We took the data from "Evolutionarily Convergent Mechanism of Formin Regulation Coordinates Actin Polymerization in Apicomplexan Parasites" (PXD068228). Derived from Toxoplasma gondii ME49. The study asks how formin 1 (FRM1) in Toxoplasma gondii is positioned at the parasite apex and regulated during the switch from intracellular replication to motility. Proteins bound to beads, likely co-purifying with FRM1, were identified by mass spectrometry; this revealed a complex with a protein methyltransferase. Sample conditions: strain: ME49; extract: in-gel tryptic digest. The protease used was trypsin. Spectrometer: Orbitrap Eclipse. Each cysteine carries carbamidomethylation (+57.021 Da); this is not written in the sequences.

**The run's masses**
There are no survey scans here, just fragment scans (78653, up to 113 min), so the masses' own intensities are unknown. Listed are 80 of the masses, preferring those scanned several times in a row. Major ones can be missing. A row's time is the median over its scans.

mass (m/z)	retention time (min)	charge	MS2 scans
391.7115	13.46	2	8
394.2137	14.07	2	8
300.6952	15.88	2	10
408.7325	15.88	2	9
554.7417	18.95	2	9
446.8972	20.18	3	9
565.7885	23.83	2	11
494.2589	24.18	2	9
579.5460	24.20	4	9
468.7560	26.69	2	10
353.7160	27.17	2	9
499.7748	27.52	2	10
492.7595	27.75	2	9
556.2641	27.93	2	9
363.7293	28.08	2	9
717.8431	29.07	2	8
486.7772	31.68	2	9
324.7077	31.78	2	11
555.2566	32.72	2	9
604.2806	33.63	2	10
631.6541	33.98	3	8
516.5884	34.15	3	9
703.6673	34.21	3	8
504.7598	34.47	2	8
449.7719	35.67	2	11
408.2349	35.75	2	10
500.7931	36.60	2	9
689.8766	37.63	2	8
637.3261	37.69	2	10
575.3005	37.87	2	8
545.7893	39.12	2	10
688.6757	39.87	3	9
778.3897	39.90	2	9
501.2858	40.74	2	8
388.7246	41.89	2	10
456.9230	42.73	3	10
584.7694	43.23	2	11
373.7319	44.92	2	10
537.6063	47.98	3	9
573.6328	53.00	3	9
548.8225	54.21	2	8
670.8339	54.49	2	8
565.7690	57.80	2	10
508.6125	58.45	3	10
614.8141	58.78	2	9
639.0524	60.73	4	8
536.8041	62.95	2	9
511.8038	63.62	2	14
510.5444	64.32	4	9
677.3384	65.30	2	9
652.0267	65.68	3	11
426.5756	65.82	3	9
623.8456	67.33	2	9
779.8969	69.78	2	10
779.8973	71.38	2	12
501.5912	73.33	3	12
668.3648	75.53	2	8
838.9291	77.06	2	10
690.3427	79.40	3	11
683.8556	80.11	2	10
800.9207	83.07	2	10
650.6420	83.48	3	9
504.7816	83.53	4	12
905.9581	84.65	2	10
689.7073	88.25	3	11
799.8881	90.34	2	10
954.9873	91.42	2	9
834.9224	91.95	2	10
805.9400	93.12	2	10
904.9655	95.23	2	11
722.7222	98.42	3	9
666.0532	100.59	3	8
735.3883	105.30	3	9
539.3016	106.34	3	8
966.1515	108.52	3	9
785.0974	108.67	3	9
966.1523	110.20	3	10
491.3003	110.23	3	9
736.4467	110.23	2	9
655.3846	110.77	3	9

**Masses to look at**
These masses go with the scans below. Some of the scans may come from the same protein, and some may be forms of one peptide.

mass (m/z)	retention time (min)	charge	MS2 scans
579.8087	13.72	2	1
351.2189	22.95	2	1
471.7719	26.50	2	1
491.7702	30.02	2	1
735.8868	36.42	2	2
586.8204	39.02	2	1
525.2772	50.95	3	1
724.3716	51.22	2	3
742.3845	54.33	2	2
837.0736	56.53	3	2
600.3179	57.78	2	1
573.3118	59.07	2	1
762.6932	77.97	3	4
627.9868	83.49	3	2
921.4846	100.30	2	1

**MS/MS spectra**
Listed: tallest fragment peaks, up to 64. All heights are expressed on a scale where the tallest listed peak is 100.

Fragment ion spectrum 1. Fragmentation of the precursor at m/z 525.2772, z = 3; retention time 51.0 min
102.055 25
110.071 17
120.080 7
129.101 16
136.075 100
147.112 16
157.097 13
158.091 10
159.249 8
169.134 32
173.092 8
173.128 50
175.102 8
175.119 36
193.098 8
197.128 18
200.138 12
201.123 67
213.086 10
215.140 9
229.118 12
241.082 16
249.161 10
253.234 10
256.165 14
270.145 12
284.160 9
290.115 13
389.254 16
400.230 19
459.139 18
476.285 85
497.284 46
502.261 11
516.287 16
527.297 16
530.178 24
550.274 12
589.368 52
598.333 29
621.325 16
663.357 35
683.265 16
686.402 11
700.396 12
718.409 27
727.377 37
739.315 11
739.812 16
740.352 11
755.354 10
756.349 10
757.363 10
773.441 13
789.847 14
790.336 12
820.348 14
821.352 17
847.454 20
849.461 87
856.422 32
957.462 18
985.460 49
Plausible peptides:
* QRLEAEEELSTLR (99%)
From: Uncharacterized protein (TGME49_254570, S8GSZ6)
Fragment matches:
- imm. E, 102.06
- y_1-NH3, 158.09
- y_1, 175.12
- y_3, 389.25
- y_4, 476.29
- b_4, 527.30
- y_5, 589.37
- b_5, 598.33
- y_6-H2O, 700.40
- y_6, 718.41
- b_6, 727.38
- y_7, 847.45
- b_7, 856.42
- a_8, 957.46
- b_8, 985.46

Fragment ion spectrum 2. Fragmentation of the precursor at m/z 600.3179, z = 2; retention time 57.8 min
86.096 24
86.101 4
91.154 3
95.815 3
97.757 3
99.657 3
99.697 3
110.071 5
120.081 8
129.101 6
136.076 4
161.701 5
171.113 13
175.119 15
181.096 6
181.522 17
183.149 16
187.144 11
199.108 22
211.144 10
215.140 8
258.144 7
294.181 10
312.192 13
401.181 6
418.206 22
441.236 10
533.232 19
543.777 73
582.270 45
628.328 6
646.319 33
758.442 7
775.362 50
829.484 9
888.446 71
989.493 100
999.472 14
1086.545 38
Plausible peptides:
* IPTLELDNER (99%)
From: Uncharacterized protein (TGME49_254570, S8GSZ6)
Fragment matches:
- imm. L/I, 86.10
- internal PT-CO, 171.11
- y_1, 175.12
- internal PT-H2O, 181.10
- a_2, 183.15
- internal TL-CO, 187.14
- internal PT, 199.11
- b_2, 211.14
- internal TL, 215.14
- b_3-H2O, 294.18
- b_3, 312.19
- y_3-NH3, 401.18
- y_3, 418.21
- internal PTLE, 441.24
- y_4, 533.23
- y_9++, 543.78
- y_5, 646.32
- y_6, 775.36
- y_7, 888.45
- y_8, 989.49
- y_9, 1086.55

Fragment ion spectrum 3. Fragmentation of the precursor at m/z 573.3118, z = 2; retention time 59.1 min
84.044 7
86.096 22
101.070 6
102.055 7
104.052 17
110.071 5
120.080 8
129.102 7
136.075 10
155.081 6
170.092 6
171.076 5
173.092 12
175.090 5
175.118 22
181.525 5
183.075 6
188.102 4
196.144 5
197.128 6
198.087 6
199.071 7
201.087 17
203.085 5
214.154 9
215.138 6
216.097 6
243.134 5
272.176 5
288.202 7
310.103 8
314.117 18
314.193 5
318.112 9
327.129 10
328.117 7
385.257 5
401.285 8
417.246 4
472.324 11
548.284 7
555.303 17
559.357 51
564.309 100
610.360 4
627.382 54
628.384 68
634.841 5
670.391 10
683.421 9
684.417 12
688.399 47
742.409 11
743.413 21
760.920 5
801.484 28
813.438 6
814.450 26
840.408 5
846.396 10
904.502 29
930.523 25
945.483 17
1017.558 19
Plausible peptides:
* QSELESALLR (99%)
From: Uncharacterized protein (TGME49_254570, S8GSZ6)
Fragment matches:
- imm. E-H2O, 84.04
- imm. L/I, 86.10
- a_1, 101.07
- imm. E, 102.06
- y_1, 175.12
- a_2, 188.10
- b_2-H2O, 198.09
- b_2-NH3, 199.07
- internal EL-CO, 215.14
- b_2, 216.10
- internal EL, 243.13
- y_2, 288.20
- b_3-H2O, 327.13
- b_3-NH3, 328.12
- y_3, 401.29
- y_4, 472.32
- y_5, 559.36
- precursor-H2O++, 564.31
- y_6-H2O, 670.39
- y_6, 688.40
- y_7, 801.48
- b_8-H2O, 840.41
- y_8, 930.52
- y_9, 1017.56

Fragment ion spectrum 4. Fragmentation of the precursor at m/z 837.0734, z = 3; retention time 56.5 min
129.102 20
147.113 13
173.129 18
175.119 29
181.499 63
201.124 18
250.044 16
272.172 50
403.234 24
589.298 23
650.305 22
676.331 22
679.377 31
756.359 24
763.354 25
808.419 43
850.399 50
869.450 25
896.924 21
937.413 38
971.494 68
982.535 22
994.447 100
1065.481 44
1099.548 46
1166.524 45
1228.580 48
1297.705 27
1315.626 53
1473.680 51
Plausible peptides:
* ASAPSVVSLTSSNAATAGSSSSSTEPR (90%)
From: Ubiquitin family protein (TGME49_212820, S8GH27)
Fragment matches:
- internal SL-CO, 173.13
- y_1, 175.12
- internal SL, 201.12
- y_2, 272.17
- y_5, 589.30
- y_6, 676.33
- y_7, 763.35
- y_8, 850.40
- y_19-H2O++, 896.92
- y_9, 937.41
- b_11-H2O, 982.54
- y_10, 994.45
- y_11, 1065.48
- y_12, 1166.52

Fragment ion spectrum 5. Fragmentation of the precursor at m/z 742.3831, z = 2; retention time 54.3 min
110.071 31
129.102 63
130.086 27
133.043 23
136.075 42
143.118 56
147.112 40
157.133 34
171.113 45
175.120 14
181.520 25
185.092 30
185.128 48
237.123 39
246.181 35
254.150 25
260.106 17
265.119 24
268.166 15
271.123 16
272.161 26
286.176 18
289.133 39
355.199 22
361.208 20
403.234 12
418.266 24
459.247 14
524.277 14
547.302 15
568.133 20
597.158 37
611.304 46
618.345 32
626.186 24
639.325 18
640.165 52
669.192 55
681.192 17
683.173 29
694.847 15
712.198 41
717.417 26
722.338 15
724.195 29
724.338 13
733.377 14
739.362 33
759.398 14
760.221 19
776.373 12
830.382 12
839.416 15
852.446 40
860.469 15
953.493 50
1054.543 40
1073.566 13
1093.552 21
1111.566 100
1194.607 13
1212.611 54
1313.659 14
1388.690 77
Plausible peptides:
* GLTTGTTLQSYDVK (99%)
From: Ubiquitin family protein (TGME49_212820, S8GH27)
Fragment matches:
- y_1-H2O, 129.10
- y_1-NH3, 130.09
- imm. Y, 136.08
- a_2, 143.12
- y_1, 147.11
- b_2, 171.11
- y_2, 246.18
- b_3-H2O, 254.15
- b_3, 272.16
- b_4-H2O, 355.20
- y_3, 361.21
- y_4, 524.28
- y_5, 611.30
- y_6-NH3, 722.34
- precursor-H2O++, 733.38
- y_6, 739.36
- y_7, 852.45
- y_8, 953.49
- y_9, 1054.54
- y_10-H2O, 1093.55
- y_10, 1111.57
- y_11-H2O, 1194.61
- y_11, 1212.61
- y_12, 1313.66

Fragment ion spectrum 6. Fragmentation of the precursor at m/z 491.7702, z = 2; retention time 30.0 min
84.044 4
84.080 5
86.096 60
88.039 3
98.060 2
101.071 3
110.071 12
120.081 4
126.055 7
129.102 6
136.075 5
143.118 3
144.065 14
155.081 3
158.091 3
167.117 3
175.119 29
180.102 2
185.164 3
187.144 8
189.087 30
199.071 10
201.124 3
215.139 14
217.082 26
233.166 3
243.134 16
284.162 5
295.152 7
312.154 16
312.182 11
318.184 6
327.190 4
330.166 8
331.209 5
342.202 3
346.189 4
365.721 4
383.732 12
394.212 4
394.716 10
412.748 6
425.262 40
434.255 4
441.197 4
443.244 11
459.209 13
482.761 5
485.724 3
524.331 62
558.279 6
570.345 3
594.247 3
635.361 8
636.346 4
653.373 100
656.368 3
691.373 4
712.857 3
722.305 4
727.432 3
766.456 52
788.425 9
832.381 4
Plausible peptides:
* DTLEVIHR (99%)
From: Ubiquitin family protein (TGME49_212820, S8GH27)
Fragment matches:
- imm. E-H2O, 84.04
- imm. L/I, 86.10
- a_1, 88.04
- imm. H, 110.07
- y_1-NH3, 158.09
- y_1, 175.12
- internal TL-CO, 187.14
- a_2, 189.09
- b_2-H2O, 199.07
- internal TL, 215.14
- b_2, 217.08
- internal LE, 243.13
- y_2-NH3, 295.15
- b_3-H2O, 312.15
- y_2, 312.18
- y_5-H2O++, 318.18
- y_5++, 327.19
- b_3, 330.17
- internal LEV, 342.20
- y_6++, 383.73
- y_3, 425.26
- y_7++, 434.26
- b_4-H2O, 441.20
- b_4, 459.21
- precursor-H2O++, 482.76
- y_4, 524.33
- b_5, 558.28
- y_5-H2O, 635.36
- y_5-NH3, 636.35
- y_5, 653.37
- y_6, 766.46

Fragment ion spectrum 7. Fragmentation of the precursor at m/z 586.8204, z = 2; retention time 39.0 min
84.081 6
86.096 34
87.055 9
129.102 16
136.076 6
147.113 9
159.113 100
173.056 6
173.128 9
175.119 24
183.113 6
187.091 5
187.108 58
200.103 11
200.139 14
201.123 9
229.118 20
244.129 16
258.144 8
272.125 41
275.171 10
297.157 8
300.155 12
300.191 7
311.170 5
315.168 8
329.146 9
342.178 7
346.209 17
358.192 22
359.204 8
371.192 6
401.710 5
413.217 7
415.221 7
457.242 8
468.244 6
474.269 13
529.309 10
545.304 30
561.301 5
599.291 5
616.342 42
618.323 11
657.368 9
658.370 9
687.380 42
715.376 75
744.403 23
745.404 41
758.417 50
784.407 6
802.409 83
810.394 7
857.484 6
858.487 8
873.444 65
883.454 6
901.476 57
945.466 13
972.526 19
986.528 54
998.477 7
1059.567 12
Plausible peptides:
* SVLDAAAAQAQK (99%)
From: Uncharacterized protein (TGME49_254570, S8GSZ6)
Fragment matches:
- imm. K-NH3, 84.08
- imm. L/I, 86.10
- y_1-H2O, 129.10
- y_1, 147.11
- a_2, 159.11
- b_2, 187.11
- internal AQ, 200.10
- internal LD-CO, 201.12
- internal LD, 229.12
- y_2-NH3, 258.14
- y_2, 275.17
- internal LDA, 300.16
- b_3, 300.19
- internal DAAA, 329.15
- internal AAAQ, 342.18
- y_3, 346.21
- b_4, 415.22
- y_4-NH3, 457.24
- b_5-H2O, 468.24
- y_4, 474.27
- y_5, 545.30
- y_6, 616.34
- y_7, 687.38
- y_8, 758.42
- b_9-NH3, 810.39
- y_9, 873.44
- y_10, 986.53
Likely co-fragmented peptide: DGVVSPGTGLDR (2+, m/z 586.80): b_2 173.06, y_1 175.12, b_3 272.13, b_4 371.19, y_5 561.30, y_6 618.32, y_7 715.38, y_8 802.41, b_10 883.45, y_9 901.48, b_11 998.48

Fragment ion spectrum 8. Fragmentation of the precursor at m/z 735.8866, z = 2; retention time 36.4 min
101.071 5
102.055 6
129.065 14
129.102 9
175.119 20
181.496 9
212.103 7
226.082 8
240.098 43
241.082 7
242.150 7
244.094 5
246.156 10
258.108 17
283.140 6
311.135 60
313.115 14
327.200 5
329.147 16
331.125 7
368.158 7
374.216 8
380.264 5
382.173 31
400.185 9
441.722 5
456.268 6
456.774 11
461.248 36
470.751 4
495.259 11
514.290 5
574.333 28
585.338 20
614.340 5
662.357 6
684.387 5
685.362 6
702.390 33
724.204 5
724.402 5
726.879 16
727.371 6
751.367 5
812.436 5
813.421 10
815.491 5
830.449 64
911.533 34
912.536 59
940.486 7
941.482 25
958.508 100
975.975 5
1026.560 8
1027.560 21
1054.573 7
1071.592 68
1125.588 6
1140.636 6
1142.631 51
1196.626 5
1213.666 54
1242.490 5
Plausible peptides:
* EQAALQQQLSQAR (99%)
From: Uncharacterized protein (TGME49_254570, S8GSZ6)
Fragment matches:
- imm. Q, 101.07
- a_1, 102.06
- y_1, 175.12
- b_2-H2O, 240.10
- b_2-NH3, 241.08
- internal LQ, 242.15
- y_2, 246.16
- b_2, 258.11
- b_3-H2O, 311.14
- b_3, 329.15
- y_3, 374.22
- b_4-H2O, 382.17
- b_4, 400.19
- y_4, 461.25
- y_8-H2O++, 470.75
- b_5-H2O, 495.26
- y_5, 574.33
- y_12-H2O++, 662.36
- y_6-NH3, 685.36
- y_6, 702.39
- precursor-H2O++, 726.88
- precursor-NH3++, 727.37
- b_7-H2O, 751.37
- y_7-H2O, 812.44
- y_7-NH3, 813.42
- y_7, 830.45
- y_8-NH3, 941.48
- y_8, 958.51
- y_9-NH3, 1054.57
- y_9, 1071.59
- y_10, 1142.63
- y_11, 1213.67

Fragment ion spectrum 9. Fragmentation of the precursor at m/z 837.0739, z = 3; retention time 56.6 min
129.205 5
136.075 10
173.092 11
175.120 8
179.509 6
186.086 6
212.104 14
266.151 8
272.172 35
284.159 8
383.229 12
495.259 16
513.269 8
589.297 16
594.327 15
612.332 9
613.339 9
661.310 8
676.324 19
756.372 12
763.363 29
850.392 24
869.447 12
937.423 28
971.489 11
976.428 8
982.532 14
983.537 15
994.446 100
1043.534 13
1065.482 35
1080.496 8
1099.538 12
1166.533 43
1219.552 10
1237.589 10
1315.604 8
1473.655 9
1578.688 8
The same precursor as scan 4 and at about the same time. Recurring here: that scan's y_5, y_6, y_7, y_8, y_9, y_10, y_11 and y_12.
Plausible peptides:
* ASAPSVVSLTSSNAATAGSSSSSTEPR (99%)
From: Ubiquitin family protein (TGME49_212820, S8GH27)
Fragment matches:
- internal AT, 173.09
- y_1, 175.12
- internal NA, 186.09
- b_3-H2O, 212.10
- internal PSV-H2O, 266.15
- y_2, 272.17
- internal PSV, 284.16
- internal PSVV, 383.23
- b_6-H2O, 495.26
- b_6, 513.27
- y_5, 589.30
- b_7-H2O, 594.33
- b_7, 612.33
- y_6, 676.32
- y_7, 763.36
- y_8, 850.39
- y_9, 937.42
- y_10-H2O, 976.43
- b_11-H2O, 982.53
- b_11-H2O 13C, 983.54
- y_10, 994.45
- y_11, 1065.48
- y_12, 1166.53
- y_13-H2O, 1219.55
- y_17-H2O, 1578.69

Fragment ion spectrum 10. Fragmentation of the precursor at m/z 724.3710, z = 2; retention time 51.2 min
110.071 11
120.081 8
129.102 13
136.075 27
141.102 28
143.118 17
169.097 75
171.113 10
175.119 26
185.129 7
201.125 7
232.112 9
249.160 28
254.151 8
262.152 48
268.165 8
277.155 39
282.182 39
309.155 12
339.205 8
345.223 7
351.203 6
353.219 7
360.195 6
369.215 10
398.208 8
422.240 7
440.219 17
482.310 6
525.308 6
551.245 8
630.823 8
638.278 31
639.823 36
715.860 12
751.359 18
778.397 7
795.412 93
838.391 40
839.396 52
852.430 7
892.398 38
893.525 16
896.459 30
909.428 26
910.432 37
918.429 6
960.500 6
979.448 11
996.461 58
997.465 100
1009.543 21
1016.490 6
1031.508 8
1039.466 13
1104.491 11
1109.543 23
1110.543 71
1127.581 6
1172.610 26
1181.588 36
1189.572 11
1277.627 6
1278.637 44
Plausible peptides:
* AVPALSASLSSSDSR (99%)
From: Ubiquitin family protein (TGME49_212820, S8GH27)
Fragment matches:
- a_2, 143.12
- b_2, 171.11
- y_1, 175.12
- y_2, 262.15
- b_3, 268.17
- internal PAL, 282.18
- b_4, 339.21
- internal PALS, 369.22
- y_5, 551.25
- y_6, 638.28
- precursor-NH3++, 715.86
- y_7, 751.36
- y_8, 838.39
- y_9-NH3, 892.40
- y_9, 909.43
- y_10, 996.46
- y_11, 1109.54
- y_13, 1277.63

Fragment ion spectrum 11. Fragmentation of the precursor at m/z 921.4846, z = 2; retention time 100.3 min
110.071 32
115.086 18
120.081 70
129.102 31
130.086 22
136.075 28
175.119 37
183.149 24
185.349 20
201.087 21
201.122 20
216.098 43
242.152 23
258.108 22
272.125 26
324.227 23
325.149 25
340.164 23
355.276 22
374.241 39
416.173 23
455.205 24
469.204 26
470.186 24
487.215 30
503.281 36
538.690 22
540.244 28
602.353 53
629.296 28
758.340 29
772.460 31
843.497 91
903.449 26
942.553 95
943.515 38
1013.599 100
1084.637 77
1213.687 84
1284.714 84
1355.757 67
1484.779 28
Plausible peptides:
* AASQEAAEAAVAAVVENLK (99%)
From: Uncharacterized protein (TGME49_254570, S8GSZ6)
Fragment matches:
- a_2, 115.09
- y_1-H2O, 129.10
- y_1-NH3, 130.09
- internal EA, 201.09
- internal SQ, 216.10
- internal AAV, 242.15
- internal QE, 258.11
- internal EAA, 272.13
- b_4-H2O, 340.16
- y_3, 374.24
- b_5-H2O, 469.20
- b_5-NH3, 470.19
- b_5, 487.22
- y_4, 503.28
- b_6-H2O, 540.24
- y_5, 602.35
- b_7, 629.30
- b_8, 758.34
- y_7, 772.46
- y_8, 843.50
- y_9, 942.55
- y_10, 1013.60
- y_11, 1084.64
- y_12, 1213.69
- y_13, 1284.71
- y_14, 1355.76
- y_15, 1484.78

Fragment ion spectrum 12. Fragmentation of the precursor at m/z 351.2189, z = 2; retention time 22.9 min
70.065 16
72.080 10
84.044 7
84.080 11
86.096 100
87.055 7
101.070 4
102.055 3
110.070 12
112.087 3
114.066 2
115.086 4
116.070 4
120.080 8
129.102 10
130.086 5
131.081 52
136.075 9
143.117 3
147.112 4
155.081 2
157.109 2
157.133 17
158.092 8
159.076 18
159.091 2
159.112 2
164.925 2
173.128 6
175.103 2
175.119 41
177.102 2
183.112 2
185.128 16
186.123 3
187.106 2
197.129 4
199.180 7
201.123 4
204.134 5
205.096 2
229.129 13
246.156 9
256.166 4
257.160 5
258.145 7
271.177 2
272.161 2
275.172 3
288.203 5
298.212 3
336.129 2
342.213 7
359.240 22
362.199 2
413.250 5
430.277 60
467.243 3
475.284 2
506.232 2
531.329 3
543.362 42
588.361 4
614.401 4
Plausible peptides:
* SALALAR (95%)
From: Ubiquitin family protein (TGME49_212820, S8GH27)
Fragment matches:
- imm. L/I, 86.10
- imm. R-NH3, 112.09
- a_2, 131.08
- y_1-H2O, 157.11
- internal AL-CO, 157.13
- y_1-NH3, 158.09
- b_2, 159.08
- y_1, 175.12
- internal AL, 185.13
- y_2-NH3, 229.13
- y_2, 246.16
- internal ALA, 256.17
- b_3, 272.16
- internal LAL, 298.21
- precursor-H2O++, 342.21
- y_3, 359.24
- y_4-NH3, 413.25
- y_4, 430.28
- y_5, 543.36
- y_6, 614.40

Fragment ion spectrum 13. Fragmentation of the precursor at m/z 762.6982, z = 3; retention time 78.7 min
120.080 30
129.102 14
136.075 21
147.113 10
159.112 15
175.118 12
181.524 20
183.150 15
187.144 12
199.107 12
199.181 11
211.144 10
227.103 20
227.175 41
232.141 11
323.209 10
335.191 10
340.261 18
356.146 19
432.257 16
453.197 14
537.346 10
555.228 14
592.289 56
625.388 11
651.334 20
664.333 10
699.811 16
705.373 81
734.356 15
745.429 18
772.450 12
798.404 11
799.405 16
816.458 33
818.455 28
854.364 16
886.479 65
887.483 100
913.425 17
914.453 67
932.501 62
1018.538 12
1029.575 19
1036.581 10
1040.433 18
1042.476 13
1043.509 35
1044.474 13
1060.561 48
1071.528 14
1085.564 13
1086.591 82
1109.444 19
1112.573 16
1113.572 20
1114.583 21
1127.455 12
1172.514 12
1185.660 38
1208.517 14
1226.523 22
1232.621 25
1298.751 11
Plausible peptides:
* GSGVCHGAQADSVQNLLCSLGR (99%)
From: Ubiquitin family protein (TGME49_212820, S8GH27)
Fragment matches:
- y_1, 175.12
- y_2, 232.14
- y_4, 432.26
- b_12-H2O++, 555.23
- y_5, 592.29
- y_6, 705.37
- y_7, 818.46
- b_9, 854.36
- y_8, 932.50
- b_11, 1040.43
- y_9, 1060.56
- y_20++, 1071.53
- b_12-H2O, 1109.44
- b_12, 1127.46
- b_13-H2O, 1208.52
- b_13, 1226.52
Likely co-fragmented peptide: RPGLLSFDPEEEDFSSAASTK (3+, m/z 761.70): y_1 147.11, y_3 335.19, y_7 651.33, y_8 798.40, b_8 886.48, y_9 913.43, y_10 1042.48, b_10 1112.57

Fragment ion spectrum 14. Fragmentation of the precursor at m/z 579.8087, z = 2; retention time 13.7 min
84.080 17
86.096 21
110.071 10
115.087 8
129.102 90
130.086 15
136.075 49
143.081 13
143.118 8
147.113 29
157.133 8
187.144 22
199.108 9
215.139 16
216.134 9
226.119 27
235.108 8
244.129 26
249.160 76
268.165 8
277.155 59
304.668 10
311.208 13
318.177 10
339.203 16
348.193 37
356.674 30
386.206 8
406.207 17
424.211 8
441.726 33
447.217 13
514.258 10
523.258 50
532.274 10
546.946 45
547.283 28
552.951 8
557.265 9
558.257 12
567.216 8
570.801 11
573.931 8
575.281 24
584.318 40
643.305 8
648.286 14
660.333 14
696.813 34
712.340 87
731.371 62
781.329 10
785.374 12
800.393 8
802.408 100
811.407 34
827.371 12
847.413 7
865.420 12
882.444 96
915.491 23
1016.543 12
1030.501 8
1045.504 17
Plausible peptides:
* AATLAAQEQQK (99%)
From: Uncharacterized protein (TGME49_254570, S8GSZ6)
Fragment matches:
- imm. K-NH3, 84.08
- imm. L/I, 86.10
- a_2, 115.09
- y_1-H2O, 129.10
- y_1-NH3, 130.09
- b_2, 143.08
- y_1, 147.11
- a_3, 216.13
- b_3-H2O, 226.12
- b_3, 244.13
- b_4-H2O, 339.20
- y_3-NH3, 386.21
- y_4-H2O, 514.26
- y_4, 532.27
- precursor-H2O++, 570.80
- y_5-NH3, 643.31
- y_5, 660.33
- y_6, 731.37
- y_7-NH3, 785.37
- y_7, 802.41
- y_8, 915.49
- y_9, 1016.54

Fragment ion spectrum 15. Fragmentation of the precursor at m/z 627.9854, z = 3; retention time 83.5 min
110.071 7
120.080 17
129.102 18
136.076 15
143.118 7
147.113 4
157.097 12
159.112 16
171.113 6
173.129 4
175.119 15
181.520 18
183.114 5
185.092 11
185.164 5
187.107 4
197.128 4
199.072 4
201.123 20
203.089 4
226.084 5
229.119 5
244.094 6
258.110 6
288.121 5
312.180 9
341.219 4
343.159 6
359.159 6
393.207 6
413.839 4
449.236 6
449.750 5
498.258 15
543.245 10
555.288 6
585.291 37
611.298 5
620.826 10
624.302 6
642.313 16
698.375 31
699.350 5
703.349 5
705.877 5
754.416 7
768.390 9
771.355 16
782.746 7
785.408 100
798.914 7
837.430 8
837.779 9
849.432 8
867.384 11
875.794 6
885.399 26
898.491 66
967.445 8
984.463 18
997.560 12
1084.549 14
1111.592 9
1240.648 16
Plausible peptides:
* SPTGEAVENVLSLSWHR (98%)
From: Ubiquitin family protein (TGME49_212820, S8GH27)
Fragment matches:
- imm. H, 110.07
- internal AV-CO, 143.12
- a_2, 157.10
- internal AV, 171.11
- internal LS-CO, 173.13
- y_1, 175.12
- internal LS-H2O, 183.11
- b_2, 185.09
- internal LS, 201.12
- internal EN-H2O, 226.08
- internal VE, 229.12
- internal EN, 244.09
- internal GEA, 258.11
- internal TGE, 288.12
- y_2, 312.18
- b_4, 343.16
- internal TGEA, 359.16
- y_6++, 393.21
- y_7++, 449.75
- y_3, 498.26
- b_6, 543.25
- y_4, 585.29
- y_10++, 620.83
- b_7-H2O, 624.30
- b_7, 642.31
- y_5, 698.38
- y_12++, 705.88
- b_8, 771.36
- y_6, 785.41
- y_14++, 798.91
- y_15++, 849.43
- b_9-H2O, 867.38
- b_9, 885.40
- y_7, 898.49
- b_10-NH3, 967.45
- b_10, 984.46
- y_8, 997.56
- y_9, 1111.59
- y_10, 1240.65

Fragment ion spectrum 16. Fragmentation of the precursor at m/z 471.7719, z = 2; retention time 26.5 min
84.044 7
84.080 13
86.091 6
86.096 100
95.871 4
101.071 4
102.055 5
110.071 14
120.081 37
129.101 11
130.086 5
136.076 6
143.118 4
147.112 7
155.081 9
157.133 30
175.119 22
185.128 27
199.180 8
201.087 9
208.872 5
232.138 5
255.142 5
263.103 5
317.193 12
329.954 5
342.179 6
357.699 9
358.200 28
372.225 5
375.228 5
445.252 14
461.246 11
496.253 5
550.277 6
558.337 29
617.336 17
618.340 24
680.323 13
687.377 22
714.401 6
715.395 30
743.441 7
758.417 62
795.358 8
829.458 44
Plausible peptides:
* LAAELQAAR (99%)
From: Uncharacterized protein (TGME49_254570, S8GSZ6)
Fragment matches:
- imm. E-H2O, 84.04
- imm. L/I, 86.10
- imm. Q, 101.07
- imm. E, 102.06
- a_2, 157.13
- y_1, 175.12
- b_2, 185.13
- internal AE, 201.09
- y_3, 317.19
- y_4, 445.25
- y_5, 558.34
- y_6, 687.38
- y_7, 758.42
- y_8, 829.46

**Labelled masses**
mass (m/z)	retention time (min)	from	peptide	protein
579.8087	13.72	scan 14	AATLAAQEQQK	Uncharacterized protein (S8GSZ6)
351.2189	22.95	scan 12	SALALAR	Ubiquitin family protein (S8GH27)
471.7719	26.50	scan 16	LAAELQAAR	Uncharacterized protein (S8GSZ6)
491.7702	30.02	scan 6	DTLEVIHR	Ubiquitin family protein (S8GH27)
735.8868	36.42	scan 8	EQAALQQQLSQAR	Uncharacterized protein (S8GSZ6)
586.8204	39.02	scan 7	SVLDAAAAQAQK	Uncharacterized protein (S8GSZ6)
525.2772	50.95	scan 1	QRLEAEEELSTLR	Uncharacterized protein (S8GSZ6)
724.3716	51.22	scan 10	AVPALSASLSSSDSR	Ubiquitin family protein (S8GH27)
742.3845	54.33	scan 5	GLTTGTTLQSYDVK	Ubiquitin family protein (S8GH27)
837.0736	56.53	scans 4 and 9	ASAPSVVSLTSSNAATAGSSSSSTEPR	Ubiquitin family protein (S8GH27)
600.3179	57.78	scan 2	IPTLELDNER	Uncharacterized protein (S8GSZ6)
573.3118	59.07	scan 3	QSELESALLR	Uncharacterized protein (S8GSZ6)
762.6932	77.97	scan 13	GSGVCHGAQADSVQNLLCSLGR	Ubiquitin family protein (S8GH27)
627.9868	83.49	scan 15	SPTGEAVENVLSLSWHR	Ubiquitin family protein (S8GH27)
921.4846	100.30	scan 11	AASQEAAEAAVAAVVENLK	Uncharacterized protein (S8GSZ6)

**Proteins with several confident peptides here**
- Scans 1, 2, 3, 7, 8, 11, 14 and 16: 8 peptides of Uncharacterized protein (TGME49_254570, S8GSZ6). These scans cover residues 1114-1132, 1201-1213, 1337-1346, 1457-1466, 1488-1500, 1574-1584, 1587-1598 and 1666-1674 of its 1972 residues.
- Scans 4, 5, 6, 9, 10, 12, 13 and 15: 7 peptides of Ubiquitin family protein (TGME49_212820, S8GH27). These scans cover residues 76-89, 259-273, 573-580, 641-647, 823-849, 968-989 and 1071-1087 of its 1158 residues.